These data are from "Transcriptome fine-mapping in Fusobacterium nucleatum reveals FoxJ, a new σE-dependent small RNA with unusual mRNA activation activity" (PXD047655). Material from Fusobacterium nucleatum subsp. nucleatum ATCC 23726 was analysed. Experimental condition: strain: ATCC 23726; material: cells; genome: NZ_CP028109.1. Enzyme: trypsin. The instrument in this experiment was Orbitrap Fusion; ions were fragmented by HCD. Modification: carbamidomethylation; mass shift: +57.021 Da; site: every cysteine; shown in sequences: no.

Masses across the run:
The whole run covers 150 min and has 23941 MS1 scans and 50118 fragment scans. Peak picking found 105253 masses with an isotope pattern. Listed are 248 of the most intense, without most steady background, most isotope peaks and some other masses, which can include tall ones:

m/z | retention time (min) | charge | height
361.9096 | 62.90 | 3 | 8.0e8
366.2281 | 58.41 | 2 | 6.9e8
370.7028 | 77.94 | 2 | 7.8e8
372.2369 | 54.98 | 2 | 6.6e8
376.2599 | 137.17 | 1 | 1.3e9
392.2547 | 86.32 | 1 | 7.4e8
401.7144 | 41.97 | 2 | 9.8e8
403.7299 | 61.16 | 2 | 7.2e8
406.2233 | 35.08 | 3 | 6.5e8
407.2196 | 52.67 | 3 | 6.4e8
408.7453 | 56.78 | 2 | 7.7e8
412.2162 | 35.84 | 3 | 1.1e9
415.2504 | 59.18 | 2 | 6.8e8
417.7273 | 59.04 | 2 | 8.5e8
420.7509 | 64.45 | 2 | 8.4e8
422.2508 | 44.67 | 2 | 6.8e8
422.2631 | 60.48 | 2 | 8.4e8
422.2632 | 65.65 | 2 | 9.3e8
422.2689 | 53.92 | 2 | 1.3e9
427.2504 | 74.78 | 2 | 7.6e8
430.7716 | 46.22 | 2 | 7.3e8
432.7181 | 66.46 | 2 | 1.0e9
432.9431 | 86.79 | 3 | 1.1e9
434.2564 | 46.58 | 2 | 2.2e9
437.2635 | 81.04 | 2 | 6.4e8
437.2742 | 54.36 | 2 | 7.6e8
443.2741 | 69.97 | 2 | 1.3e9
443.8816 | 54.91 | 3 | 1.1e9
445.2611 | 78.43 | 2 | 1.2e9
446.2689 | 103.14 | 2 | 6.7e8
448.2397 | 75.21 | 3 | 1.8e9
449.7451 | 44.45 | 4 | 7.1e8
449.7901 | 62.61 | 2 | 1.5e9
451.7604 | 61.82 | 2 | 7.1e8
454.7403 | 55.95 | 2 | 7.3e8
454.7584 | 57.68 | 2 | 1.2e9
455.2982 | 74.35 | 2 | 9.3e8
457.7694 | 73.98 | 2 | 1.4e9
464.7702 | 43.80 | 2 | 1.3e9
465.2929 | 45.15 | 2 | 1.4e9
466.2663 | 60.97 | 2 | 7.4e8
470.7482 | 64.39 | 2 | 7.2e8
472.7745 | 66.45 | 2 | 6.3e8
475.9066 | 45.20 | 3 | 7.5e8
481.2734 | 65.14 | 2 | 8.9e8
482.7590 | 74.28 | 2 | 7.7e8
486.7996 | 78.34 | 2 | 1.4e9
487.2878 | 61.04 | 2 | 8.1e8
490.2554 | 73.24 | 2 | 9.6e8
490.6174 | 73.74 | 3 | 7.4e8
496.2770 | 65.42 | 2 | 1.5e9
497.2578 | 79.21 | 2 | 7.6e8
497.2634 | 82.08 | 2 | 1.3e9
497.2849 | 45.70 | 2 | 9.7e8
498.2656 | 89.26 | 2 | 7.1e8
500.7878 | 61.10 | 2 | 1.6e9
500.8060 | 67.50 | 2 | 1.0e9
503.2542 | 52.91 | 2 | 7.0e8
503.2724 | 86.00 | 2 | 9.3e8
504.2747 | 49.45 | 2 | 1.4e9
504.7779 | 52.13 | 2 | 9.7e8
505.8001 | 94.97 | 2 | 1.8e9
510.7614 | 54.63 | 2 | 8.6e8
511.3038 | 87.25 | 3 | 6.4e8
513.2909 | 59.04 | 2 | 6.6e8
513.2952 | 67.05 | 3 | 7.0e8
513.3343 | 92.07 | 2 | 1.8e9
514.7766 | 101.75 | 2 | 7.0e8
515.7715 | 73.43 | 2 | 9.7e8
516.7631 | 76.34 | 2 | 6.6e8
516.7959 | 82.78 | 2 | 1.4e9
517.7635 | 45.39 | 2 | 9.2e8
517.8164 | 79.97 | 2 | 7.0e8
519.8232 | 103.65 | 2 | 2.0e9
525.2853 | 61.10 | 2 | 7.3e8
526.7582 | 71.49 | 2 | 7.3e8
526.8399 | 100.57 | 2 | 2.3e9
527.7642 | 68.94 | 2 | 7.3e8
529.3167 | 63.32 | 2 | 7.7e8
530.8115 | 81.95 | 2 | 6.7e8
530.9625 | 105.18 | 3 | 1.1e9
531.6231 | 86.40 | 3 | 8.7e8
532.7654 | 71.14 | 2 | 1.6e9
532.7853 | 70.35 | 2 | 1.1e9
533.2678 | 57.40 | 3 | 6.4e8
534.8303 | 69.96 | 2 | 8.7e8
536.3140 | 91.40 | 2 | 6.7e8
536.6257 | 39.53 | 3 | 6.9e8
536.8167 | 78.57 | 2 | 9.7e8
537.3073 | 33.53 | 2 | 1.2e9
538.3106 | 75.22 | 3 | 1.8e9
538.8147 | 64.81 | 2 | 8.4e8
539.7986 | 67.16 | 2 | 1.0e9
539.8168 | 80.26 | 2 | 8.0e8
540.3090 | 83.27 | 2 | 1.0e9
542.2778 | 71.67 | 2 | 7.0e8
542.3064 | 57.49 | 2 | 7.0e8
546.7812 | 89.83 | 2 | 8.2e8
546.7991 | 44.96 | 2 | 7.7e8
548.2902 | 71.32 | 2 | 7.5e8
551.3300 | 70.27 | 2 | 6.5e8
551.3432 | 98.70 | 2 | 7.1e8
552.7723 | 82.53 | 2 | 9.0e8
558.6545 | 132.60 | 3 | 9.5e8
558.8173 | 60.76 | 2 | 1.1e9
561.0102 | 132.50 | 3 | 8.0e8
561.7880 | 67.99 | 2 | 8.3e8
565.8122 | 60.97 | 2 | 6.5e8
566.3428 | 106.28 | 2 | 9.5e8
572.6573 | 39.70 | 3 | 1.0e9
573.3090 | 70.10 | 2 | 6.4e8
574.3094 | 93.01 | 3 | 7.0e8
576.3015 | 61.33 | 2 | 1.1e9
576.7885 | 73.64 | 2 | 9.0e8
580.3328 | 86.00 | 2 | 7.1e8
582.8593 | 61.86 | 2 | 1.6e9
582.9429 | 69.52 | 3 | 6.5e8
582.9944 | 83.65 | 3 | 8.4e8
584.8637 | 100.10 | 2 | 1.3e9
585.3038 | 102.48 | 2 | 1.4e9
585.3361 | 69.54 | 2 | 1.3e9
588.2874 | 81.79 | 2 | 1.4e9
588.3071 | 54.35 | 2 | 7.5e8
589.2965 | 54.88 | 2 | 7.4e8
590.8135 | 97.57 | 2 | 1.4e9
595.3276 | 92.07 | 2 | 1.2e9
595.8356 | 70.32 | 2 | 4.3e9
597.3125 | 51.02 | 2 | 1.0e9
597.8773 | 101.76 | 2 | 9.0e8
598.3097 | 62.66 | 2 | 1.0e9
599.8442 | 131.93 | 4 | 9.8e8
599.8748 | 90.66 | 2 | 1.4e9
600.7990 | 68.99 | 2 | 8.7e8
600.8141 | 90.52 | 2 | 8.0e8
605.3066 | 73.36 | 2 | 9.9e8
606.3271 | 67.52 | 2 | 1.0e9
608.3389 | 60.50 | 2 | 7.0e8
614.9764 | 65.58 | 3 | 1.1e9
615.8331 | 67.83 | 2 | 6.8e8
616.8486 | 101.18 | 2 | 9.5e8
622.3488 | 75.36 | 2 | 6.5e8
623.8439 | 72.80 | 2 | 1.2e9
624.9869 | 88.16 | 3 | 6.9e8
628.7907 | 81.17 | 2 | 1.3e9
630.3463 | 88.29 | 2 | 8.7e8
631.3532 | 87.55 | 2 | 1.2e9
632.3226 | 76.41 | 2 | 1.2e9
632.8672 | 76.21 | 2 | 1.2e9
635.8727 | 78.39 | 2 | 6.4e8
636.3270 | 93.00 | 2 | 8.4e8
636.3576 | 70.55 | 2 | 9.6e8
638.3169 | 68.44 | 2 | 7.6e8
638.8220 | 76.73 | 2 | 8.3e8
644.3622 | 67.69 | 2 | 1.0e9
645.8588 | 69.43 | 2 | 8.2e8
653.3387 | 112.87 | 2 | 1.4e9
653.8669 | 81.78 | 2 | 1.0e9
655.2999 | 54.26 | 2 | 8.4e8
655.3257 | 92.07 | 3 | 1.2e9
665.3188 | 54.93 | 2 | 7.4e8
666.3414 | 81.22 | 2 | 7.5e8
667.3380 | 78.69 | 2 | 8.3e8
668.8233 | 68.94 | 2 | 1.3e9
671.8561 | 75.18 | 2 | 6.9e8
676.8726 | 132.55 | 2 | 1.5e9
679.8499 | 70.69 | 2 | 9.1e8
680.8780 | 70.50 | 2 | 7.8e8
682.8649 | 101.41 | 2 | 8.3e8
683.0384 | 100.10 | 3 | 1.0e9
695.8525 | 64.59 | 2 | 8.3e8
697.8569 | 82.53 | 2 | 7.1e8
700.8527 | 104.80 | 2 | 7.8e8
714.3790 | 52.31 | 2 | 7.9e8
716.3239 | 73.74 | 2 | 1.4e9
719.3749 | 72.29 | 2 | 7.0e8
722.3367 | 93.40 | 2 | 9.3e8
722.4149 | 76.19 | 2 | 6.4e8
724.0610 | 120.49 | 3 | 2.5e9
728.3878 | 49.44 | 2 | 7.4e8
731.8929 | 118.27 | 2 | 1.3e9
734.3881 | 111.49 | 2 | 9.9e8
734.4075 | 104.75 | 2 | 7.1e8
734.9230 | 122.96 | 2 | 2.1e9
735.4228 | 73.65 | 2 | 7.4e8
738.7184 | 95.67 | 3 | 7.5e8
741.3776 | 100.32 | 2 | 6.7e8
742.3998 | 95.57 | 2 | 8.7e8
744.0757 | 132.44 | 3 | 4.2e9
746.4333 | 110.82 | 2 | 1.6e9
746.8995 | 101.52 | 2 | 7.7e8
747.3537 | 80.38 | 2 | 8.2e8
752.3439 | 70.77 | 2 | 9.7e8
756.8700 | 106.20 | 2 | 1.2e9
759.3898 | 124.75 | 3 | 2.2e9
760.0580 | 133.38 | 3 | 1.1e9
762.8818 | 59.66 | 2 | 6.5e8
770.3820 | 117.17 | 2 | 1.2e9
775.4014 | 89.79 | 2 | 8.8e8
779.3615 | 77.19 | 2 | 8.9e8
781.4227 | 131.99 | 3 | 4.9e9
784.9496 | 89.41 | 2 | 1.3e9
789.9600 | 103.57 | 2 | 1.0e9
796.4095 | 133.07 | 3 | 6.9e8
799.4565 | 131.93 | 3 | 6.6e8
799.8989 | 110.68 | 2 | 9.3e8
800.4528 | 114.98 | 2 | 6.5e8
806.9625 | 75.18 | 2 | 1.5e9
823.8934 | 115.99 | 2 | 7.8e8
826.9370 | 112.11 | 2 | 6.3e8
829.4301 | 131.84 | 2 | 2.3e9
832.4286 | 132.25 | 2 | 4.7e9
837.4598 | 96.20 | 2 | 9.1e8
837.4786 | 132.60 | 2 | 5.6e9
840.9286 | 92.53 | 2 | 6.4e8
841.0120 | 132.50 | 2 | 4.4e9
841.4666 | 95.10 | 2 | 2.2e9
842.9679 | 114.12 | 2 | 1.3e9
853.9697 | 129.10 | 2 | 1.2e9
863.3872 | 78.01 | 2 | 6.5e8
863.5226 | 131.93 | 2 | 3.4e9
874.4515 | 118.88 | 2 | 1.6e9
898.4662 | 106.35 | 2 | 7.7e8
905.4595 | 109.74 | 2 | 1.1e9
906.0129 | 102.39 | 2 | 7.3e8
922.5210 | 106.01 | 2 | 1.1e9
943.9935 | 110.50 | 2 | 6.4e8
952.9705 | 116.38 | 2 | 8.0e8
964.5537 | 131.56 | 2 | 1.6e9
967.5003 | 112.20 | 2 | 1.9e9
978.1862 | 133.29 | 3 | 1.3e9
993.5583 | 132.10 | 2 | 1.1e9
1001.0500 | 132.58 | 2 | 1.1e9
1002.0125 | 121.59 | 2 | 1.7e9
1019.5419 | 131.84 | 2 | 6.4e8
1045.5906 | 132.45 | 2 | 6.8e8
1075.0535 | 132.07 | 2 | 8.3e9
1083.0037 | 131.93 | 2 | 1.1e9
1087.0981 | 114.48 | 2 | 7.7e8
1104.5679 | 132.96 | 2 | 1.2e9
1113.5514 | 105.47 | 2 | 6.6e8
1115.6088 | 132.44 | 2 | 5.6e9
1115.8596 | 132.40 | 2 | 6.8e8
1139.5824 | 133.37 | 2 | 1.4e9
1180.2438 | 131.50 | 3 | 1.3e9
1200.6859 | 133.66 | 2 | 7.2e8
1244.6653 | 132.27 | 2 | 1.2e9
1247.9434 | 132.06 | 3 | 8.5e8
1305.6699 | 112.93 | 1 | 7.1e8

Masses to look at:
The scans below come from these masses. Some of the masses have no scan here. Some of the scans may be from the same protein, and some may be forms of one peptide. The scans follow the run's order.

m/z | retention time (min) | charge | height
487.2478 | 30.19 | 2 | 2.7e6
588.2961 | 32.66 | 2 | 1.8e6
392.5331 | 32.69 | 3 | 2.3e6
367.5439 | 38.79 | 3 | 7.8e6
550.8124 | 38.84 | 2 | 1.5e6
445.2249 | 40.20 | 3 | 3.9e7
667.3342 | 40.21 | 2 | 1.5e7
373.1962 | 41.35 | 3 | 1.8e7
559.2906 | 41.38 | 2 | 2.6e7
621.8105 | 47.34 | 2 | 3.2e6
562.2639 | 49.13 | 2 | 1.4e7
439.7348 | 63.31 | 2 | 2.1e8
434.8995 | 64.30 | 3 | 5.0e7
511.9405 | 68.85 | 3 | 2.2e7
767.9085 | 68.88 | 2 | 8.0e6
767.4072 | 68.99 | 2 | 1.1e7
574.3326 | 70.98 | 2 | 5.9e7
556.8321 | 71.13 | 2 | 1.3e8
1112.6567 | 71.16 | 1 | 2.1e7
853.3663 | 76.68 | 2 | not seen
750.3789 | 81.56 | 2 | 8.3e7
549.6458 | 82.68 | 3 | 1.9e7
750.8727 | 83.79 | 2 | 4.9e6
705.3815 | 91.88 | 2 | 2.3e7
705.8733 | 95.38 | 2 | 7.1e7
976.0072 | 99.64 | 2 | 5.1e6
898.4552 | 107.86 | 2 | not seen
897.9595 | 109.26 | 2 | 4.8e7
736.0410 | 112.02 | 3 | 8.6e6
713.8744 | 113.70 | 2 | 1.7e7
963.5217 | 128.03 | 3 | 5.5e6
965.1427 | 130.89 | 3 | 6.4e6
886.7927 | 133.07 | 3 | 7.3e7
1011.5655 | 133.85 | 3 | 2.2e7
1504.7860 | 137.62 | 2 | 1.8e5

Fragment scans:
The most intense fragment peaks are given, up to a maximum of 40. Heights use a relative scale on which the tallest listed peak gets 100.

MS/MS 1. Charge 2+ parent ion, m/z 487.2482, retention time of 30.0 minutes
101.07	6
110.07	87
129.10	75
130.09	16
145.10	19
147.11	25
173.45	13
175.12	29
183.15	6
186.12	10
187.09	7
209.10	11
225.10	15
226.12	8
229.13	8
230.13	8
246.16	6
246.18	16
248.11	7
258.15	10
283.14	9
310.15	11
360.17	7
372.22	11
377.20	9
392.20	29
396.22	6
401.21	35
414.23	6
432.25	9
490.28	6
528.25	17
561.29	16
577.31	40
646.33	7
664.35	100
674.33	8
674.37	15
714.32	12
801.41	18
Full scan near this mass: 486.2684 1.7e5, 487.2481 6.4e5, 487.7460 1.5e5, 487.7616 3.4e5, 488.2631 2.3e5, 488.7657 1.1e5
Ranking:
1. TAHSSIMAR	0.99
Source protein: Phosphoenolpyruvate-protein phosphotransferase (ptsP, D5RFR8)
Peaks accounted for:
- 110.07: Imm-H
- 145.10: a2
- 175.12: y1
- 209.10: internal-AH
- 225.10: internal-HS
- 229.13: y2-NH3
- 246.16: y2
- 310.15: b3
- 360.17: y3-NH3
- 377.20: y3
- 392.20: y7-H2O++
- 401.21: y7++
- 490.28: y4
- 577.31: y5
- 646.33: y6-H2O
- 664.35: y6
- 801.41: y7
Probably co-isolated: DGKIEGEVK, charge 2, m/z 487.76; its peaks: y1 147.11, y2 246.18, b4 414.23, y4 432.25, y5 561.29, y6 674.37

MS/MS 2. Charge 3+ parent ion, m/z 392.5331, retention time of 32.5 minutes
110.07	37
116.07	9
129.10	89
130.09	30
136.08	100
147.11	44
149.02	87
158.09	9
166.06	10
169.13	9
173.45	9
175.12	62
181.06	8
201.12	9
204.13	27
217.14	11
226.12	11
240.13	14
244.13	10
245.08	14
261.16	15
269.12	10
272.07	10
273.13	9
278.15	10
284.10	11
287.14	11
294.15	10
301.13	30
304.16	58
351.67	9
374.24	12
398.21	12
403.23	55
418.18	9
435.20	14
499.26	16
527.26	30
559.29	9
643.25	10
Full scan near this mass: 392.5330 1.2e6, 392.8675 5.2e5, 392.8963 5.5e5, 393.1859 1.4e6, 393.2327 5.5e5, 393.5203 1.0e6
Ranking:
1. KECQNLVER	0.99
Source protein: Phosphoenolpyruvate-protein phosphotransferase (ptsP, D5RFR8)
Peaks accounted for:
- 158.09: y1-NH3
- 175.12: y1
- 240.13: b2-H2O
- 287.14: y2-NH3
- 304.16: y2
- 403.23: y3
- 418.18: b3
- 643.25: b5-NH3

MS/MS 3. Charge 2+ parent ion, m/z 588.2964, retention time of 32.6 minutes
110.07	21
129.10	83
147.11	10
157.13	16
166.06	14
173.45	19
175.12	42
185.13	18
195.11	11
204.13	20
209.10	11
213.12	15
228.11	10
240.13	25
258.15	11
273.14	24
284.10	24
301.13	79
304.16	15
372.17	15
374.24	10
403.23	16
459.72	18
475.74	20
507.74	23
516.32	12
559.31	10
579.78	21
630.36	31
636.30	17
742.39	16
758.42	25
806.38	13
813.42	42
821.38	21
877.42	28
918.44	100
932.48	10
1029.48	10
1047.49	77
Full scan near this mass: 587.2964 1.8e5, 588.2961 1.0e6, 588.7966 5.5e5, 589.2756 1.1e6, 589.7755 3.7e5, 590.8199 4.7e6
The same neutral mass as scan 2, in a different charge state and at about the same time. Shared peaks include scan 2's y1, y2 and y3.
Ranking:
1. KECQNLVER	0.99
Source protein: Phosphoenolpyruvate-protein phosphotransferase (ptsP, D5RFR8)
Peaks accounted for:
- 175.12: y1
- 240.13: b2-H2O
- 258.15: b2
- 304.16: y2
- 403.23: y3
- 516.32: y4
- 579.78: parent-NH3++
- 630.36: y5
- 758.42: y6
- 918.44: y7
- 1029.48: y8-H2O
- 1047.49: y8

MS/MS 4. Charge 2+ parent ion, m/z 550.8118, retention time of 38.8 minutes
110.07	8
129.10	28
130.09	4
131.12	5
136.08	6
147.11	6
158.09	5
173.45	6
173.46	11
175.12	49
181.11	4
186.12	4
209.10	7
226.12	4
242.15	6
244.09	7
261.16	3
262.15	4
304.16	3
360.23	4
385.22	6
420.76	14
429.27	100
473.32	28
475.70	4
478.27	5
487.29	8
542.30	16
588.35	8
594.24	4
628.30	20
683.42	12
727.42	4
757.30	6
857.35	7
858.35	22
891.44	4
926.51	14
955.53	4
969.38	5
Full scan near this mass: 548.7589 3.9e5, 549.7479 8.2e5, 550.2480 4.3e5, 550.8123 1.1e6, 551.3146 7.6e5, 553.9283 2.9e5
Ranking:
1. AGDLRDIGKR	0.99
Source protein: Phosphoenolpyruvate-protein phosphotransferase (ptsP, D5RFR8)
Peaks accounted for:
- 158.09: y1-NH3
- 175.12: y1
- 186.12: internal-GK
- 244.09: b3
- 360.23: y3
- 385.22: internal-DLR
- 420.76: y7-NH3++
- 429.27: y7++
- 473.32: y4
- 478.27: y8-NH3++
- 542.30: parent-NH3++
- 588.35: y5
- 628.30: b6
- 727.42: y6-NH3
- 926.51: b9
- 955.53: y8-NH3

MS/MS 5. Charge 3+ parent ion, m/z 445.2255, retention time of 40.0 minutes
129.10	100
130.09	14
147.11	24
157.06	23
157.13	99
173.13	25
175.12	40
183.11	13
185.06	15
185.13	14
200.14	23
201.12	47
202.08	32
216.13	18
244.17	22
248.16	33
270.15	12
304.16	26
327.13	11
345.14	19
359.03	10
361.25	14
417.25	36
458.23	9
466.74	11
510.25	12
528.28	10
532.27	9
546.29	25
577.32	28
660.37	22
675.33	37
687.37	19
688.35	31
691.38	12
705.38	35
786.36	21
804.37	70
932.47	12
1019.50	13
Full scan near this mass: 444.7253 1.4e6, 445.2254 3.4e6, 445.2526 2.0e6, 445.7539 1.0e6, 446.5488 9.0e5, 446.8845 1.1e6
Ranking:
1. SNLSKEEEIER	0.99
Source protein: Phosphoenolpyruvate-protein phosphotransferase (ptsP, D5RFR8)
Peaks accounted for:
- 175.12: y1
- 185.06: b2-NH3
- 202.08: b2
- 304.16: y2
- 417.25: y3
- 458.23: y7-NH3++
- 466.74: y7++
- 510.25: y8++
- 528.28: y4-H2O
- 546.29: y4
- 675.33: y5
- 786.36: y6-H2O
- 804.37: y6
- 932.47: y7
- 1019.50: y8

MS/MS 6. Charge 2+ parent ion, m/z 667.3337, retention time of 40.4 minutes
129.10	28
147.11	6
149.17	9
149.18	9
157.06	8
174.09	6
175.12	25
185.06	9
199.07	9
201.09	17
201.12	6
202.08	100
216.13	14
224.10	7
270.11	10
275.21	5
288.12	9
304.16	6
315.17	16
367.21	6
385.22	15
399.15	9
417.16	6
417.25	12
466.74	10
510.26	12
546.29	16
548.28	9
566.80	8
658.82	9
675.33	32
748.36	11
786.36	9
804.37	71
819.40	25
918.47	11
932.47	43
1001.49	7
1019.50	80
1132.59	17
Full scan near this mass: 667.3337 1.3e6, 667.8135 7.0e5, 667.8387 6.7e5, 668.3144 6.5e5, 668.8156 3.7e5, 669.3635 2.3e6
The same neutral mass as scan 5, in a different charge state and at about the same time. Shared peaks include scan 5's y3, y4, y5, y6, y7, y7++, y8 and y8++.
Ranking:
1. SNLSKEEEIER	0.99
Source protein: Phosphoenolpyruvate-protein phosphotransferase (ptsP, D5RFR8)
Peaks accounted for:
- 174.09: a2
- 175.12: y1
- 185.06: b2-NH3
- 201.12: internal-LS
- 202.08: b2
- 216.13: internal-SK
- 304.16: y2
- 315.17: b3
- 417.25: y3
- 466.74: y7++
- 510.26: y8++
- 546.29: y4
- 566.80: y9++
- 658.82: parent-NH3++
- 675.33: y5
- 786.36: y6-H2O
- 804.37: y6
- 932.47: y7
- 1001.49: y8-H2O
- 1019.50: y8
- 1132.59: y9
Probably co-isolated: ESAEVAAEYHTK, charge 2, m/z 667.82; its peaks: y1 147.11, b3 288.12, y3 385.22, b4 417.16, y4 548.28, y6 748.36, y7 819.40, y8 918.47

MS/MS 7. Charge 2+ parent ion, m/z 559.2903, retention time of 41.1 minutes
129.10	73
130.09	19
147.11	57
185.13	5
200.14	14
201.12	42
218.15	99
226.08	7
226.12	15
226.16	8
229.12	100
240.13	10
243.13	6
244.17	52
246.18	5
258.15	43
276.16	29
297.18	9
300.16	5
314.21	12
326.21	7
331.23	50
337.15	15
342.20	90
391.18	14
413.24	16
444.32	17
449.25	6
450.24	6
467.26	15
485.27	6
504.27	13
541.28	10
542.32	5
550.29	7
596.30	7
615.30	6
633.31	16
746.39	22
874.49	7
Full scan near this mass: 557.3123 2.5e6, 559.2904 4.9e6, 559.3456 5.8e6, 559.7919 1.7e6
Ranking:
1. ENKLEIDEK	0.99
Source protein: Phosphoenolpyruvate-protein phosphotransferase (ptsP, D5RFR8)
Peaks accounted for:
- 129.10: y1-H2O
- 130.09: y1-NH3
- 147.11: y1
- 226.08: b2-H2O
- 258.15: y2-H2O
- 276.16: y2
- 391.18: y3
- 467.26: b4-H2O
- 485.27: b4
- 504.27: y4
- 550.29: parent-H2O++
- 596.30: b5-H2O
- 615.30: y5-H2O
- 633.31: y5
- 746.39: y6
- 874.49: y7

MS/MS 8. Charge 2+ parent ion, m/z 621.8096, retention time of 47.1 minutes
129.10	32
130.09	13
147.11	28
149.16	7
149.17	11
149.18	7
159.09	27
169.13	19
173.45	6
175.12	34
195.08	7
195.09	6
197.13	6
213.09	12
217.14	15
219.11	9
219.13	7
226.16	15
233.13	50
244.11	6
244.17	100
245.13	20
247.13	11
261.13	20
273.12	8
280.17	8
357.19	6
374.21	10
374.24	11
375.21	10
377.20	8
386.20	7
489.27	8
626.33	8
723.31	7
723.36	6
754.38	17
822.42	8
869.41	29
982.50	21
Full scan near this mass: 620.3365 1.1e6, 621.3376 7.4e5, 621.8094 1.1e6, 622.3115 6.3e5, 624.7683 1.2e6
Ranking:
1. M[Oxidation]LIDGAHDGGIK	0.99
Source protein: Phosphoenolpyruvate-protein phosphotransferase (ptsP, D5RFR8)
Peaks accounted for:
- 129.10: y1-H2O
- 130.09: y1-NH3
- 147.11: y1
- 197.13: b2-CH4SO
- 233.13: a2
- 261.13: b2
- 374.21: b3
- 374.24: y4
- 489.27: y5
- 626.33: y6
- 754.38: y8
- 869.41: y9
- 982.50: y10

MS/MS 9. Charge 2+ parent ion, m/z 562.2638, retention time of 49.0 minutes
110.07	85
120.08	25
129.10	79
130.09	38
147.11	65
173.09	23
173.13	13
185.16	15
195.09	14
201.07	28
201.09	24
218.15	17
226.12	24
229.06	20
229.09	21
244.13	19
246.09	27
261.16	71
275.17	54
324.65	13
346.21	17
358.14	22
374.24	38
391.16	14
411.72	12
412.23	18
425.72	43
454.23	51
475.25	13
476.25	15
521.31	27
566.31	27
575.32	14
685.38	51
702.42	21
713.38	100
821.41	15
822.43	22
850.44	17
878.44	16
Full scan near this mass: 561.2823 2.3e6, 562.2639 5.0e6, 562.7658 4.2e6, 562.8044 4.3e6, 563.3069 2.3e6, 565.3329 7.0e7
Ranking:
1. MNNNEFINK	0.99
Source protein: Uncharacterized protein (HMPREF0397_1381, D5RDU6)
Peaks accounted for:
- 120.08: Imm-F
- 129.10: y1-H2O
- 130.09: y1-NH3
- 147.11: y1
- 229.06: b2-NH3
- 244.13: y2-NH3
- 246.09: b2
- 261.16: y2
- 358.14: internal-NNE
- 374.24: y3
- 391.16: internal-NEF
- 521.31: y4
- 878.44: y7
Probably co-isolated: RVFYFHGAK, charge 2, m/z 562.80; its peaks: y2 218.15, y3 275.17, y4 412.23, b4 566.31, b5 713.38, b6 850.44

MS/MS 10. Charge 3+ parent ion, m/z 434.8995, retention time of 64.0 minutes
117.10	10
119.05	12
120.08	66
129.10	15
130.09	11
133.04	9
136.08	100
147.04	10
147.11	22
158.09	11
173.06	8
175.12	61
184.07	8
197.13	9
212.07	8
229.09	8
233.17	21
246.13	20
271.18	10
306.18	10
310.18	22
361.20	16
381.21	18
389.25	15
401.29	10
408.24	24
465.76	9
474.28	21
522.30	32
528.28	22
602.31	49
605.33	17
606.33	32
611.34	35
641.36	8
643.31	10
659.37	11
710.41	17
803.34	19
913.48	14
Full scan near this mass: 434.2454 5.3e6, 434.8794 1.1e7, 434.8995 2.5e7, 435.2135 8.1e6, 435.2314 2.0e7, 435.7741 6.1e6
Ranking:
1. VCLDREEILR	0.99
Source protein: Phosphoenolpyruvate-protein phosphotransferase (ptsP, D5RFR8)
Peaks accounted for:
- 133.04: Imm-C(cam)
- 158.09: y1-NH3
- 175.12: y1
- 271.18: y2-NH3
- 401.29: y3
- 408.24: y6++
- 465.76: y7++
- 522.30: y8++
- 528.28: internal-REEI
- 602.31: y9++
- 641.36: y5-H2O
- 659.37: y5
- 913.48: y7-NH3

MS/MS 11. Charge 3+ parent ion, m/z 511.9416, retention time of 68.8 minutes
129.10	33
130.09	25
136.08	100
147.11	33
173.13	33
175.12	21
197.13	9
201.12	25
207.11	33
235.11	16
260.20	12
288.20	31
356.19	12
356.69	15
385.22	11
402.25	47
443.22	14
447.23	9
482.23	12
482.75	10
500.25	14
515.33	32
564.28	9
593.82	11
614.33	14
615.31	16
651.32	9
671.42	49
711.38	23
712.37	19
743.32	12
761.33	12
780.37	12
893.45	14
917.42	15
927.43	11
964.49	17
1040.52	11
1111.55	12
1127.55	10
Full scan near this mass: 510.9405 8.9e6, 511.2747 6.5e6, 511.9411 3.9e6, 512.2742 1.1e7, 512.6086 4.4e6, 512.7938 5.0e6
Ranking:
1. YAIHREDIEFIK	0.99
Source protein: Uncharacterized protein (HMPREF0397_1381, D5RDU6)
Peaks accounted for:
- 129.10: y1-H2O
- 130.09: y1-NH3
- 136.08: Imm-Y
- 147.11: y1
- 207.11: a2
- 235.11: b2
- 260.20: y2
- 443.22: b7++
- 564.28: b9++
- 593.82: y9++
- 1127.55: b9

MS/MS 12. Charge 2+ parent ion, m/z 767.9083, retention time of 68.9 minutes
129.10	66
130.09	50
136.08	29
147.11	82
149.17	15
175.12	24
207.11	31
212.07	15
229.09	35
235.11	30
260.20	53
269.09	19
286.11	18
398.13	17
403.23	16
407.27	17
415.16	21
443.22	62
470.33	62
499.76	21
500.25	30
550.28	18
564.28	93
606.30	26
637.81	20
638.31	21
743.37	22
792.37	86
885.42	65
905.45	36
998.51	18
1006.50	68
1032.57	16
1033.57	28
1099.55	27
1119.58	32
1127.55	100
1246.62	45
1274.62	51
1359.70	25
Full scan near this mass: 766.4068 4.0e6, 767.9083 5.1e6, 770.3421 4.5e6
Ranking:
1. YAIHREDIEFIK isolated at M+1	0.99
Source protein: Uncharacterized protein (HMPREF0397_1381, D5RDU6)
Peaks accounted for:
- 129.10: y1-H2O
- 130.09: y1-NH3
- 136.08: Imm-Y
- 147.11: y1
- 207.11: a2
- 235.11: b2
- 260.20: y2
- 407.27: y3
- 443.22: b7++
- 499.76: b8++
- 564.28: b9++
- 637.81: b10++
- 638.31: b10++ iso1
- 885.42: b7
- 998.51: b8
- 1099.55: a9
- 1127.55: b9
- 1246.62: a10
- 1274.62: b10

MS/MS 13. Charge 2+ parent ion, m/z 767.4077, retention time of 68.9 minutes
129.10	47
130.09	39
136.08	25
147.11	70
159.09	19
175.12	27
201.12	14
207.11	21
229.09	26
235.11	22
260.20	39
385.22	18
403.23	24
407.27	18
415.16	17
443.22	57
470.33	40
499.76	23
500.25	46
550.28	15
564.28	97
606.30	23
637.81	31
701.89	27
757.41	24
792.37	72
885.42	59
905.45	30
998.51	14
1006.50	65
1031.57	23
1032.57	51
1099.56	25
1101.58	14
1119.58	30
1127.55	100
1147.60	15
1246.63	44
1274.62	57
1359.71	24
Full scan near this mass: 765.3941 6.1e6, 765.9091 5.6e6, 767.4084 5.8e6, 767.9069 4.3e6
Same neutral mass as scan 11, at another charge and at about the same time. The peaks in common include scan 11's b2, b7++, b9, b9++, y1 and y2.
Ranking:
1. YAIHREDIEFIK	0.99
Source protein: Uncharacterized protein (HMPREF0397_1381, D5RDU6)
Peaks accounted for:
- 129.10: y1-H2O
- 130.09: y1-NH3
- 136.08: Imm-Y
- 147.11: y1
- 207.11: a2
- 235.11: b2
- 260.20: y2
- 407.27: y3
- 443.22: b7++
- 499.76: b8++
- 564.28: b9++
- 637.81: b10++
- 885.42: b7
- 998.51: b8
- 1099.56: a9
- 1127.55: b9
- 1246.63: a10
- 1274.62: b10

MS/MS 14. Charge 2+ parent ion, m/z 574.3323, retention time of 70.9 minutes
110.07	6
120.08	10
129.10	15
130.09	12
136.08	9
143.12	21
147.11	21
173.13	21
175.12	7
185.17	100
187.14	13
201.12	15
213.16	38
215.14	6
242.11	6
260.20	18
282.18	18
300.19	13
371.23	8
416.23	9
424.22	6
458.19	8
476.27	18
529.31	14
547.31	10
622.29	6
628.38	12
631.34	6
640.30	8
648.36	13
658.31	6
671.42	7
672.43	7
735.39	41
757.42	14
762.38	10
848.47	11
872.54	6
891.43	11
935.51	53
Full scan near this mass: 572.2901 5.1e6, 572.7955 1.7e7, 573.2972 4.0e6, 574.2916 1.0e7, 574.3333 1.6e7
Ranking:
1. VLSLSTASEIK	0.99
Source protein: Phosphoenolpyruvate-protein phosphotransferase (ptsP, D5RFR8)
Peaks accounted for:
- 129.10: y1-H2O
- 130.09: y1-NH3
- 147.11: y1
- 173.13: internal-LS-CO
- 185.17: a2
- 201.12: internal-LS
- 213.16: b2
- 260.20: y2
- 282.18: b3-H2O
- 300.19: b3
- 371.23: y3-H2O
- 416.23: y8-NH3++
- 476.27: y4
- 547.31: y5
- 648.36: y6
- 735.39: y7
- 848.47: y8
- 935.51: y9

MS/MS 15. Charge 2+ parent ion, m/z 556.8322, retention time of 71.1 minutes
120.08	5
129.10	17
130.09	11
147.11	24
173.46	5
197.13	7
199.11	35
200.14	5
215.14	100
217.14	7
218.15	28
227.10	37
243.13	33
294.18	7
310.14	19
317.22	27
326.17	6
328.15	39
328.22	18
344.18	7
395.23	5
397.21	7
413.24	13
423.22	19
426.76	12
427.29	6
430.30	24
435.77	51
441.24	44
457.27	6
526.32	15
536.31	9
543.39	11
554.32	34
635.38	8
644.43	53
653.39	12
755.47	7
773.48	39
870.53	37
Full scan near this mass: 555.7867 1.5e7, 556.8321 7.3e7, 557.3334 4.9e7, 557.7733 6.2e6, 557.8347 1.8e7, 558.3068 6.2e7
Ranking:
1. LEPETIIVAK	0.99
Source protein: Phosphoenolpyruvate-protein phosphotransferase (ptsP, D5RFR8)
Peaks accounted for:
- 129.10: y1-H2O
- 130.09: y1-NH3
- 147.11: y1
- 199.11: internal-EP-CO
- 200.14: y2-H2O
- 215.14: a2
- 218.15: y2
- 227.10: internal-EP
- 243.13: b2
- 310.14: internal-PET-H2O
- 317.22: y3
- 326.17: internal-ETI-H2O
- 328.15: internal-PET
- 328.22: internal-TII
- 344.18: internal-ETI
- 426.76: y8-H2O++
- 427.29: internal-TIIV
- 430.30: y4
- 435.77: y8++
- 441.24: internal-PETI
- 457.27: internal-ETII
- 543.39: y5
- 554.32: internal-PETII
- 644.43: y6
- 653.39: internal-PETIIV
- 755.47: y7-H2O
- 773.48: y7
- 870.53: y8

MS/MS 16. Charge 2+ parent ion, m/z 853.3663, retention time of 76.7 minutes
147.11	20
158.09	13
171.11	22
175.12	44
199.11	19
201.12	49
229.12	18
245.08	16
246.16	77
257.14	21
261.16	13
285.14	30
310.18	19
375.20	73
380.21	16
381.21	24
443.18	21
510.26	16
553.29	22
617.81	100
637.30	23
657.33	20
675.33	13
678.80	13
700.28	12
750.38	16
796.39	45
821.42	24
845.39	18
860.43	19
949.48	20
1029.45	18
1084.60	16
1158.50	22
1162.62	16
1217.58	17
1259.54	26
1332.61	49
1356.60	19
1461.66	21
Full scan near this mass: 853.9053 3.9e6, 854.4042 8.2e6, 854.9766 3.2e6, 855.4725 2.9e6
Ranking:
1. DSFPTEDEQFEAYK	0.99
Source protein: Phosphoenolpyruvate-protein phosphotransferase (ptsP, D5RFR8)
Peaks accounted for:
- 147.11: y1
- 310.18: y2
- 381.21: y3
- 510.26: y4
- 657.33: y5
- 678.80: y11++
- 1029.45: y8
- 1158.50: y9
- 1259.54: y10
- 1356.60: y11
Probably co-isolated: DIEDERQAIFDEAR, charge 2, m/z 853.90; its peaks: y1 175.12, b2 229.12, y2 246.16, y3 375.20, y5 637.30, y6 750.38, y7 821.42, y8 949.48, b10 1217.58, b11 1332.61, b12 1461.66

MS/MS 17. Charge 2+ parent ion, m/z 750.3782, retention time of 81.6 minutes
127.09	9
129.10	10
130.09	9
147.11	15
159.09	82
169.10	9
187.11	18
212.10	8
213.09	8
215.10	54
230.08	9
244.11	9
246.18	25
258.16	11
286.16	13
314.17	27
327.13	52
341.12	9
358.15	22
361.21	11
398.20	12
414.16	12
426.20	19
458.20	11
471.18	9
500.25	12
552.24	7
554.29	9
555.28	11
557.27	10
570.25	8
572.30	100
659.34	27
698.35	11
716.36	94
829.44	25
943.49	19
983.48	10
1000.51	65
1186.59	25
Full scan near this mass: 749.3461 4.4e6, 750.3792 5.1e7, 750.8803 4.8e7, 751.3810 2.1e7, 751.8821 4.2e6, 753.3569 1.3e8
Ranking:
1. VDVWGNIGSPNDVK	0.99
Source protein: Phosphoenolpyruvate-protein phosphotransferase (ptsP, D5RFR8)
Peaks accounted for:
- 129.10: y1-H2O
- 130.09: y1-NH3
- 147.11: y1
- 159.09: Imm-W
- 187.11: a2
- 212.10: internal-PN
- 215.10: b2
- 230.08: internal-ND
- 244.11: internal-WG
- 246.18: y2
- 258.16: internal-VW-CO
- 286.16: internal-VW
- 314.17: b3
- 327.13: internal-PND
- 358.15: internal-WGN
- 361.21: y3
- 414.16: internal-SPND
- 426.20: internal-PNDV
- 458.20: internal-DVWG
- 500.25: b4
- 554.29: y5-H2O
- 555.28: y5-NH3
- 557.27: b5
- 572.30: y5
- 659.34: y6
- 698.35: y7-H2O
- 716.36: y7
- 829.44: y8
- 943.49: y9
- 983.48: y10-NH3
- 1000.51: y10
- 1186.59: y11

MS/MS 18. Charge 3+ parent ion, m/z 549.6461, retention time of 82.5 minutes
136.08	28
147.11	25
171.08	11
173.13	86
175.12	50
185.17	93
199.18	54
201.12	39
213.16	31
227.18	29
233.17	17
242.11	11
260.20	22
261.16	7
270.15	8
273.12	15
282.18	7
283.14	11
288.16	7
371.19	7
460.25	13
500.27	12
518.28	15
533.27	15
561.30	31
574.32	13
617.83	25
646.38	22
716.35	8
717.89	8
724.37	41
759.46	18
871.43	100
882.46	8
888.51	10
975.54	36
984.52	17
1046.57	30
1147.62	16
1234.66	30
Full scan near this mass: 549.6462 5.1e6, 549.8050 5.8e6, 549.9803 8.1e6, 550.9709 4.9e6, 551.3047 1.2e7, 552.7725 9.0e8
Relative to scan 14, the neutral mass is about 499.27 Da heavier. The peaks in common include scan 14's b2, y1 and y2. Moved by the same mass: scan 14's y4 to 975.54 (y8 here), y5 to 1046.57 (y9 here), y6 to 1147.62 (y10 here), y7 to 1234.66 (y11 here).
Ranking:
1. VLSLSTASEIKEEIK	0.99
Source protein: Phosphoenolpyruvate-protein phosphotransferase (ptsP, D5RFR8)
Peaks accounted for:
- 147.11: y1
- 173.13: internal-LS-CO
- 185.17: a2
- 201.12: internal-LS
- 213.16: b2
- 260.20: y2
- 270.15: internal-SLS-H2O
- 282.18: b3-H2O
- 288.16: internal-SLS
- 500.27: y4-H2O
- 518.28: y4
- 574.32: y10++
- 617.83: y11++
- 646.38: y5
- 717.89: y13++
- 759.46: y6
- 888.51: y7
- 975.54: y8
- 1046.57: y9
- 1147.62: y10
- 1234.66: y11

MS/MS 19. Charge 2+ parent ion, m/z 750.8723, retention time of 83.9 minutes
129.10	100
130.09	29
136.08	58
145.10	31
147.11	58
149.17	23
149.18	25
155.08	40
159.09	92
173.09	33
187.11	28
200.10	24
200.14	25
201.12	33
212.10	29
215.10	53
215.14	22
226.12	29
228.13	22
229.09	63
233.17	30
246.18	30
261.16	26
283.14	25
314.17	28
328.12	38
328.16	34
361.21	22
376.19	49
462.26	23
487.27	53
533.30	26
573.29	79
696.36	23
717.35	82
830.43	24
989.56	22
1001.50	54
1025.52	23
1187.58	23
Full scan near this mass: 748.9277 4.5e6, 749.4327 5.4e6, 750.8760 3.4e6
Compared with scan 17, this peptide measures about 0.99 Da heavier. Recurring here: that scan's b2, b3, y1, y2 and y3. Shifted by that mass: that scan's y5 to 573.29, y7 to 717.35, y8 to 830.43, y10 to 1001.50, y11 to 1187.58.
Ranking:
1. VDVWGNIGSPN[Deamidated]DVK	0.98
Source protein: Phosphoenolpyruvate-protein phosphotransferase (ptsP, D5RFR8)
Peaks accounted for:
- 129.10: y1-H2O
- 130.09: y1-NH3
- 147.11: y1
- 159.09: Imm-W
- 187.11: a2
- 200.14: internal-NI-CO
- 215.10: b2
- 228.13: internal-NI
- 246.18: y2
- 314.17: b3
- 328.12: internal-PN[Deamidated]D
- 361.21: y3
- 573.29: y5
- 717.35: y7
- 830.43: y8
- 1001.50: y10
- 1025.52: b10
- 1187.58: y11

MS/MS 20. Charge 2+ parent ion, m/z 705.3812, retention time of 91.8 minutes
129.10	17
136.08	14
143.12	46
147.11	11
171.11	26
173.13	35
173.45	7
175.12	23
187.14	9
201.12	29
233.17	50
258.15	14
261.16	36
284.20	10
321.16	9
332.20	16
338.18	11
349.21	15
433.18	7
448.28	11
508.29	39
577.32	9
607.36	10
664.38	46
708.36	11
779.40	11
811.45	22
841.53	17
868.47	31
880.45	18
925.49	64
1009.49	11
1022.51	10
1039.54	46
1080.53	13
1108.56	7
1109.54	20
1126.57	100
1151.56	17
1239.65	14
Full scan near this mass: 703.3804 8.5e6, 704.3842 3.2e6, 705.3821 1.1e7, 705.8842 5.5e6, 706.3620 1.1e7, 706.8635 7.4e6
Ranking:
1. GIISNGGFGVGLYR	0.99
Source protein: Phosphoenolpyruvate-protein phosphotransferase (ptsP, D5RFR8)
Peaks accounted for:
- 136.08: Imm-Y
- 143.12: a2
- 171.11: b2
- 173.13: internal-IS-CO
- 175.12: y1
- 201.12: internal-IS
- 284.20: b3
- 321.16: y2-NH3
- 338.18: y2
- 508.29: y4
- 607.36: y5
- 664.38: y6
- 811.45: y7
- 868.47: y8
- 925.49: y9
- 1022.51: y10-NH3
- 1039.54: y10
- 1108.56: y11-H2O
- 1109.54: y11-NH3
- 1126.57: y11
- 1239.65: y12
Probably co-isolated: LFAAETAMEVTTK, charge 2, m/z 706.36; its peaks: y1 147.11, b2 261.16, b3 332.20, y3 349.21, y4 448.28, y5 577.32, y6 708.36, y7 779.40, y8 880.45, y9 1009.49, y10 1080.53, y11 1151.56

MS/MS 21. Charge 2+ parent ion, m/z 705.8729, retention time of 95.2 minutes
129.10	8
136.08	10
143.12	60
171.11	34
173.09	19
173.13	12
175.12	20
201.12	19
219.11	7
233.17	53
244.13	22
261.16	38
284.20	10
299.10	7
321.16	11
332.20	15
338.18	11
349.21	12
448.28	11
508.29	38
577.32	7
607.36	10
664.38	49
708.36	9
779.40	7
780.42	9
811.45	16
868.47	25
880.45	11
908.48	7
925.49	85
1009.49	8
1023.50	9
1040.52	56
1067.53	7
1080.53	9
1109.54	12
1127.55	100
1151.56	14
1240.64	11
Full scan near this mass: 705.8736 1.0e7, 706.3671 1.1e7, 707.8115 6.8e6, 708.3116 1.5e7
Relative to scan 20, the neutral mass is about 0.98 Da heavier. Recurring here: scan 20's y1, y2, y4, y5, y6, y7, y8 and y9. Moved by the same mass: that scan's y10 to 1040.52, y11 to 1127.55, y12 to 1240.64.
Ranking:
1. GIISN[Deamidated]GGFGVGLYR	0.99
Source protein: Phosphoenolpyruvate-protein phosphotransferase (ptsP, D5RFR8)
Peaks accounted for:
- 136.08: Imm-Y
- 143.12: a2
- 171.11: b2
- 173.13: internal-IS-CO
- 175.12: y1
- 201.12: internal-IS
- 284.20: b3
- 321.16: y2-NH3
- 338.18: y2
- 508.29: y4
- 607.36: y5
- 664.38: y6
- 811.45: y7
- 868.47: y8
- 925.49: y9
- 1023.50: y10-NH3
- 1040.52: y10
- 1109.54: y11-H2O
- 1127.55: y11
- 1240.64: y12

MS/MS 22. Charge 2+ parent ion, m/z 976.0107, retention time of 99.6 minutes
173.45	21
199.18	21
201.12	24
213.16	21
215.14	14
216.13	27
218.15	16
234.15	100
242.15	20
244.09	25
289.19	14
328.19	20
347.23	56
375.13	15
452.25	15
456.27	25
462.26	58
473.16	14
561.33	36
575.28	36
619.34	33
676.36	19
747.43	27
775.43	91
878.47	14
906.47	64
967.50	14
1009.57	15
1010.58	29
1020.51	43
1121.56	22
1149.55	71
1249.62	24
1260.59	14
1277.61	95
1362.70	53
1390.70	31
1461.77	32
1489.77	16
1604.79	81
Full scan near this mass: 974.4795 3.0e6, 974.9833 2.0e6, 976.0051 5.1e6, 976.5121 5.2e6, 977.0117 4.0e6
Ranking:
1. RWLYGVMNEQIVDLSK	0.99
Source protein: Phosphoenolpyruvate-protein phosphotransferase (ptsP, D5RFR8)
Peaks accounted for:
- 201.12: internal-LS
- 213.16: internal-IV
- 216.13: y2-H2O
- 234.15: y2
- 242.15: internal-QI
- 244.09: internal-NE
- 328.19: internal-IVD
- 347.23: y3
- 375.13: internal-MNE
- 456.27: b3
- 462.26: y4
- 561.33: y5
- 575.28: b9++
- 619.34: b4
- 676.36: b5
- 747.43: a6
- 775.43: b6
- 878.47: a7
- 906.47: b7
- 967.50: parent-NH3++
- 1020.51: b8
- 1121.56: a9
- 1149.55: b9
- 1249.62: a10
- 1260.59: b10-NH3
- 1277.61: b10
- 1362.70: a11
- 1390.70: b11
- 1461.77: a12
- 1489.77: b12
- 1604.79: b13

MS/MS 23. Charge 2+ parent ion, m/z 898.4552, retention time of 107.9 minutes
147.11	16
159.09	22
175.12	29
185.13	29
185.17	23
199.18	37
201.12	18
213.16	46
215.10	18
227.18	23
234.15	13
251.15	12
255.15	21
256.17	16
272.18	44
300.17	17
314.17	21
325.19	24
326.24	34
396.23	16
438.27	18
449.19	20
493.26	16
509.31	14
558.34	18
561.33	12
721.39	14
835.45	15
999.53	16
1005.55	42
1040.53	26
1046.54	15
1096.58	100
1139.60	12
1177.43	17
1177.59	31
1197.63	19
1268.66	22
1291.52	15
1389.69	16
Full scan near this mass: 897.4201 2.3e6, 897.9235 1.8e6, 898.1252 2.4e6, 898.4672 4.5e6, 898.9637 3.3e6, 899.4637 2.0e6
Ranking:
1. WLYGVMN[Deamidated]EQIVDLSK	0.70
2. WLYGVMNEQ[Deamidated]IVDLSK	0.05
Positional isomers that this scan does not fully resolve.
Source protein: Phosphoenolpyruvate-protein phosphotransferase (ptsP, D5RFR8), if the peptide is right
Peaks accounted for, assuming the first:
- 147.11: y1
- 159.09: Imm-W
- 234.15: y2
- 272.18: a2
- 300.17: b2
- 561.33: y5
- 1046.54: y9

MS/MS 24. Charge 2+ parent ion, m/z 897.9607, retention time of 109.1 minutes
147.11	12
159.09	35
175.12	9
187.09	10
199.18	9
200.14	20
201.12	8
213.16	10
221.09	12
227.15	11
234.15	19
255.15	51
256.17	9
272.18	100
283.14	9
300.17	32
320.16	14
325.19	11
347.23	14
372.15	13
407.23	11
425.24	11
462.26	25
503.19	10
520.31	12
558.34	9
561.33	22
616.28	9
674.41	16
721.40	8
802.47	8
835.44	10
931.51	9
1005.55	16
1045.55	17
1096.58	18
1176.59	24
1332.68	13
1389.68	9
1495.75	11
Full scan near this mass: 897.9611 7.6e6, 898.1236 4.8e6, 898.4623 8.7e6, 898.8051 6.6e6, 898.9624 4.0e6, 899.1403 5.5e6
Relative to scan 22, the neutral mass is about 156.10 Da lighter. The peaks in common include scan 22's y2, y3, y4 and y5. Shifted by that mass: scan 22's b3 to 300.17 (b2 here).
Ranking:
1. WLYGVMNEQIVDLSK	0.99
Source protein: Phosphoenolpyruvate-protein phosphotransferase (ptsP, D5RFR8)
Peaks accounted for:
- 147.11: y1
- 159.09: Imm-W
- 201.12: internal-LS
- 213.16: internal-IV
- 221.09: internal-YG
- 234.15: y2
- 272.18: a2
- 300.17: b2
- 320.16: internal-YGV
- 347.23: y3
- 372.15: internal-NEQ
- 462.26: y4
- 503.19: internal-MNEQ
- 561.33: y5
- 674.41: y6
- 802.47: y7
- 931.51: y8
- 1045.55: y9
- 1176.59: y10
- 1332.68: y12
- 1495.75: y13

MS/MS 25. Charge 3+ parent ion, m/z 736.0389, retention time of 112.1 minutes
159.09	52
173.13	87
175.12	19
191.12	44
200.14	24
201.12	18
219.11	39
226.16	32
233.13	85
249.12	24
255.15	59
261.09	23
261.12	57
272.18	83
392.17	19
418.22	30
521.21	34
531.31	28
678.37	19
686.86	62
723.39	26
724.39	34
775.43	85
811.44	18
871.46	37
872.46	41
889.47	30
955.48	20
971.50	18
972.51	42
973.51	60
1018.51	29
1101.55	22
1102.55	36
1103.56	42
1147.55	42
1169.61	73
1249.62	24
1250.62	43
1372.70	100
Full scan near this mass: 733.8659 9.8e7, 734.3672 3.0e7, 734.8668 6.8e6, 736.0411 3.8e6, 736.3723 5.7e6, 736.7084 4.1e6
Ranking:
1. SLPYMELPKEENPFLGWR	0.99
Source protein: Phosphoenolpyruvate-protein phosphotransferase (ptsP, D5RFR8)
Peaks accounted for:
- 159.09: Imm-W
- 173.13: a2
- 175.12: y1
- 201.12: b2
- 392.17: internal-PYM
- 418.22: y3
- 521.21: internal-PYME
- 531.31: y4
- 678.37: y5
- 686.86: y11++
- 775.43: y6
- 889.47: y7
- 1018.51: y8
- 1103.56: parent++
- 1147.55: y9
- 1372.70: y11

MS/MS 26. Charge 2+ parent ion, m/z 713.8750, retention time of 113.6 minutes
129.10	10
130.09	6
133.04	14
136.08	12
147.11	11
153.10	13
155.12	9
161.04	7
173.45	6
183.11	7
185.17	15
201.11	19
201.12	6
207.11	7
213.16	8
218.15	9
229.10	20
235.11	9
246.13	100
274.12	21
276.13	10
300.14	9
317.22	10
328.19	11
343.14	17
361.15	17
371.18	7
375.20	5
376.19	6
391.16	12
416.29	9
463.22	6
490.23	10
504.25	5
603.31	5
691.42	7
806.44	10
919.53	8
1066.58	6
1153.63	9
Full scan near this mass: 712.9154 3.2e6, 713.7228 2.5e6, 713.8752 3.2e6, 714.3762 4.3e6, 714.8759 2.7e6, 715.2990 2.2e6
Ranking:
1. CLSFLDFQVVAK	0.55
2. CISFLDFQVVAK	0.20
3. CLSFIDFQVVAK	0.20
I/L variants: identical fragment masses.
Source protein: Uncharacterized protein (HMPREF0397_1381, D5RDU6)
Peaks accounted for, assuming the first:
- 129.10: y1-H2O
- 130.09: y1-NH3
- 133.04: a1
- 147.11: y1
- 201.12: y2-NH3
- 207.11: internal-SF-CO
- 218.15: y2
- 235.11: internal-SF
- 246.13: a2
- 274.12: b2
- 276.13: internal-FQ
- 317.22: y3
- 343.14: b3-H2O
- 361.15: b3
- 375.20: internal-FQV
- 376.19: internal-FLD
- 391.16: internal-DFQ
- 416.29: y4
- 463.22: internal-SFLD
- 490.23: internal-DFQV
- 504.25: internal-LDFQ
- 691.42: y6
- 806.44: y7
- 919.53: y8
- 1153.63: y10

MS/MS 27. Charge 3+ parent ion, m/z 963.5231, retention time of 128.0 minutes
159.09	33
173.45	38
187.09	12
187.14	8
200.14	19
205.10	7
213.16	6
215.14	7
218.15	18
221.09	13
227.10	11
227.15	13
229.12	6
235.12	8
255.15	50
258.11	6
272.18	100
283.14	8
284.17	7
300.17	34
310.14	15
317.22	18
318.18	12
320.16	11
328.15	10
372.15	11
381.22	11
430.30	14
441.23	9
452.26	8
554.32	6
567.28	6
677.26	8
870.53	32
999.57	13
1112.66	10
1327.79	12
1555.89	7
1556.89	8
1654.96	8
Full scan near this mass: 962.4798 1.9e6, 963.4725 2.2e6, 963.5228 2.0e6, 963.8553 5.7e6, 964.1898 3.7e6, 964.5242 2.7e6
Against scan 24, the neutral mass is about 1093.64 Da heavier. Recurring here: that scan's b2. Moved by the same mass: scan 24's y2 to 1327.79 (y12 here), y4 to 1555.89 (y14 here), y5 to 1654.96 (y15 here).
Ranking:
1. WLYGVMNEQIVDLSKLEPETIIVAK	0.90
Source protein: Phosphoenolpyruvate-protein phosphotransferase (ptsP, D5RFR8)
Peaks accounted for:
- 159.09: Imm-W
- 187.14: internal-TI-CO
- 213.16: internal-IV
- 215.14: internal-TI
- 218.15: y2
- 221.09: internal-YG
- 227.10: internal-EP
- 229.12: internal-DL
- 258.11: internal-EQ
- 272.18: a2
- 300.17: b2
- 310.14: internal-PET-H2O
- 317.22: y3
- 320.16: internal-YGV
- 328.15: internal-PET
- 372.15: internal-NEQ
- 430.30: y4
- 441.23: internal-PETI
- 554.32: internal-PETII
- 870.53: y8
- 999.57: y9
- 1112.66: y10
- 1327.79: y12
- 1555.89: y14
- 1556.89: y14 iso1
- 1654.96: y15

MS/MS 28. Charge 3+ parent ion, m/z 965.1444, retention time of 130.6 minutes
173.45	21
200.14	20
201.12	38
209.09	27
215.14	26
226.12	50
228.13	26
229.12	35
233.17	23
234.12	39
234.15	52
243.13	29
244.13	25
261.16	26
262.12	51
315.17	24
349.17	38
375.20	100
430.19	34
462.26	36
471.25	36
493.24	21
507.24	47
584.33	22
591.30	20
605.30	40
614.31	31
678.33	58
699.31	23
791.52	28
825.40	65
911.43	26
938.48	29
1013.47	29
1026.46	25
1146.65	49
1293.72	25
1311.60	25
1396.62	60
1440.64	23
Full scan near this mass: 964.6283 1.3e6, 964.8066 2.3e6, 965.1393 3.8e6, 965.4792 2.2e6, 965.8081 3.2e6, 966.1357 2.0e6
Ranking:
1. DKADIFEGHITLLEDEELFSEIDSK	0.90
Source protein: Phosphoenolpyruvate-protein phosphotransferase (ptsP, D5RFR8)
Peaks accounted for:
- 200.14: internal-KA
- 215.14: internal-IT
- 226.12: b2-H2O
- 233.17: internal-IF-CO
- 234.15: y2
- 243.13: internal-LE
- 244.13: b2
- 261.16: internal-IF
- 315.17: b3
- 349.17: y3
- 430.19: b4
- 462.26: y4
- 507.24: b9++
- 591.30: y5
- 605.30: b11-H2O++
- 614.31: b11++
- 678.33: y6
- 825.40: y7
- 938.48: y8
- 1013.47: b9
- 1311.60: y11
- 1440.64: y12
Probably co-isolated: DIIEIIDDDIVLQPCIDSSTICSTR, charge 3, m/z 964.47; its peaks: b2 229.12, b4 471.25, b5 584.33, y8 911.43, y9 1026.46, y12 1396.62

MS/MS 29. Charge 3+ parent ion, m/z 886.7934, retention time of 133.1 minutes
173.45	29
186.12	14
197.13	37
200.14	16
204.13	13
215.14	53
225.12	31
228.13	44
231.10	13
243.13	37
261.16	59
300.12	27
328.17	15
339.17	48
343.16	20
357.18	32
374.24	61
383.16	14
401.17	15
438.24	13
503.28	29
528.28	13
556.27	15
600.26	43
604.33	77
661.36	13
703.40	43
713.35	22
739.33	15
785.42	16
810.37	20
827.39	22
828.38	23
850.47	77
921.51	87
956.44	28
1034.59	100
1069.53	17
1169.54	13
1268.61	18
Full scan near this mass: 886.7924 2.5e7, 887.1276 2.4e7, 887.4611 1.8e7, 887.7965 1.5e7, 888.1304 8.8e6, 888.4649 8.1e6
Ranking:
1. ELNPSDTAQINLDNVLAFVTEIGGK	0.99
Source protein: Phosphoenolpyruvate-protein phosphotransferase (ptsP, D5RFR8)
Peaks accounted for:
- 186.12: y2-H2O
- 200.14: internal-LN-CO
- 204.13: y2
- 215.14: a2
- 225.12: b2-H2O
- 228.13: internal-LN
- 231.10: internal-TE
- 243.13: b2
- 261.16: y3
- 300.12: internal-PSD
- 339.17: b3-H2O
- 343.16: internal-NLD
- 357.18: b3
- 374.24: y4
- 401.17: internal-PSDT
- 503.28: y5
- 600.26: internal-PSDTAQ
- 604.33: y6
- 703.40: y7
- 739.33: b7-H2O
- 810.37: b8-H2O
- 828.38: b8
- 850.47: y8
- 921.51: y9
- 956.44: b9
- 1034.59: y10

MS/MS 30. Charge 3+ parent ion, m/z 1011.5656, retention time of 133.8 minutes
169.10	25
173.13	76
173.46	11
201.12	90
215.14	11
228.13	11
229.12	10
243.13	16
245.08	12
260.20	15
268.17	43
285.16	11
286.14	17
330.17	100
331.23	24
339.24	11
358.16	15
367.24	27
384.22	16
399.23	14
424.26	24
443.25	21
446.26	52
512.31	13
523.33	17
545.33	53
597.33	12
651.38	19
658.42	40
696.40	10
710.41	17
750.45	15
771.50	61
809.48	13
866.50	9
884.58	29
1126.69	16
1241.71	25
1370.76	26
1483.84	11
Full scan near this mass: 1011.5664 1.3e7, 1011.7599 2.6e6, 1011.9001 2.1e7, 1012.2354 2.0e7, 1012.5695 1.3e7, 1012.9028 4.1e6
Ranking:
1. SLELPAVVGVGAVLDELEDNQILIVDALK	0.70
2. SLELPAVVGVGAVLDELEDNQILIVDAIK	0.25
I/L variants: identical fragment masses.
Source protein: Phosphoenolpyruvate-protein phosphotransferase (ptsP, D5RFR8)
Peaks accounted for, assuming the first:
- 169.10: internal-PA
- 173.13: a2
- 201.12: b2
- 215.14: internal-LE-CO
- 228.13: internal-VGA
- 229.12: internal-LD
- 243.13: internal-LE
- 245.08: internal-DE
- 260.20: y2
- 268.17: internal-PAV
- 285.16: internal-GVGA
- 286.14: internal-VDA
- 330.17: b3
- 331.23: y3
- 358.16: internal-LDE
- 367.24: internal-PAVV
- 399.23: internal-AVLD
- 424.26: internal-PAVVG
- 443.25: b4
- 446.26: y4
- 523.33: internal-PAVVGV
- 545.33: y5
- 658.42: y6
- 710.41: b7
- 771.50: y7
- 809.48: b8
- 866.50: b9
- 884.58: y8
- 1126.69: y10
- 1241.71: y11
- 1370.76: y12
- 1483.84: y13

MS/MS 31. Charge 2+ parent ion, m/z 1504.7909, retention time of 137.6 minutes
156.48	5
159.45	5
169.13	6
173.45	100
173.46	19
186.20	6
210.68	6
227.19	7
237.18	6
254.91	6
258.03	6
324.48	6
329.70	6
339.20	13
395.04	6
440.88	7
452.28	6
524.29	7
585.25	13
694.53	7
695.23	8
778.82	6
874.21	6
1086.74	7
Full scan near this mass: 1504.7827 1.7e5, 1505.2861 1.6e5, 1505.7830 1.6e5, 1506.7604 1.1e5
Ranking: not identified

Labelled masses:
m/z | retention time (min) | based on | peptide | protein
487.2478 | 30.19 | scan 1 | TAHSSIMAR | ptsP
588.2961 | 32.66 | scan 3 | KECQNLVER | ptsP
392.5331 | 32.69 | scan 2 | KECQNLVER | ptsP
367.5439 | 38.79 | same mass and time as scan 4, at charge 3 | AGDLRDIGKR | ptsP
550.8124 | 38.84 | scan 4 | AGDLRDIGKR | ptsP
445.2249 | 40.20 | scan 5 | SNLSKEEEIER | ptsP
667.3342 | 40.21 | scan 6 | SNLSKEEEIER | ptsP
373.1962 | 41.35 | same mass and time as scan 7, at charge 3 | ENKLEIDEK | ptsP
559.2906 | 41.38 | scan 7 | ENKLEIDEK | ptsP
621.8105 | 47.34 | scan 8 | M[Oxidation]LIDGAHDGGIK | ptsP
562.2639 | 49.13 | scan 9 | MNNNEFINK | Uncharacterized protein (D5RDU6)
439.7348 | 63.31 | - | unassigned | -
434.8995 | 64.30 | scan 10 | VCLDREEILR | ptsP
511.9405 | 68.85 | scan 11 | YAIHREDIEFIK | Uncharacterized protein (D5RDU6)
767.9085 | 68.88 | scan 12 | YAIHREDIEFIK isolated at M+1 | Uncharacterized protein (D5RDU6)
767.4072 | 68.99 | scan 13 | YAIHREDIEFIK | Uncharacterized protein (D5RDU6)
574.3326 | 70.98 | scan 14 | VLSLSTASEIK | ptsP
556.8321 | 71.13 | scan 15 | LEPETIIVAK | ptsP
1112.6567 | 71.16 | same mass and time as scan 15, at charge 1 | LEPETIIVAK | ptsP
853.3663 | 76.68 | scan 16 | DSFPTEDEQFEAYK | ptsP
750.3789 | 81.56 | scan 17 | VDVWGNIGSPNDVK | ptsP
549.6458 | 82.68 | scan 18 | VLSLSTASEIKEEIK | ptsP
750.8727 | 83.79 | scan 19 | VDVWGNIGSPN[Deamidated]DVK | ptsP
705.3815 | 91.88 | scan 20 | GIISNGGFGVGLYR | ptsP
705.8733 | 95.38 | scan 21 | GIISN[Deamidated]GGFGVGLYR | ptsP
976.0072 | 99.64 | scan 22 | RWLYGVMNEQIVDLSK | ptsP
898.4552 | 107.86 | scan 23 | WLYGVMN[Deamidated]EQIVDLSK (uncertain) | ptsP, if the peptide is right
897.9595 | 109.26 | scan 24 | WLYGVMNEQIVDLSK | ptsP
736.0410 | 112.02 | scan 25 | SLPYMELPKEENPFLGWR | ptsP
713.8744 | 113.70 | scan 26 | CLSFLDFQVVAK (I or L uncertain) | Uncharacterized protein (D5RDU6)
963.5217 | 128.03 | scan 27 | WLYGVMNEQIVDLSKLEPETIIVAK | ptsP
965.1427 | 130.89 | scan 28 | DKADIFEGHITLLEDEELFSEIDSK | ptsP
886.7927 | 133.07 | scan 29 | ELNPSDTAQINLDNVLAFVTEIGGK | ptsP
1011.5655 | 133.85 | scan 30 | SLELPAVVGVGAVLDELEDNQILIVDALK (I or L uncertain) | ptsP
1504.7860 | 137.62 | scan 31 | unassigned | -

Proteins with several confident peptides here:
- Scans 1, 2, 3, 4, 5, 6, 7, 8, 10, 14, 15, 16, 17, 18, 19, 20, 21, 22, 24, 25, 27, 28, 29 and 30: 20 peptides of Phosphoenolpyruvate-protein phosphotransferase (ptsP, D5RFR8). These scans cover residues 26-45, 71-95, 130-227, 272-299, 308-321, 344-361, 365-374, 490-501 and 546-569 of its 575 residues. Scan 23 may belong here too.
- Scans 9, 11, 12, 13 and 26: 3 peptides of Uncharacterized protein (HMPREF0397_1381, D5RDU6). These scans cover residues 1-9, 15-26 and 123-134 of its 139 residues.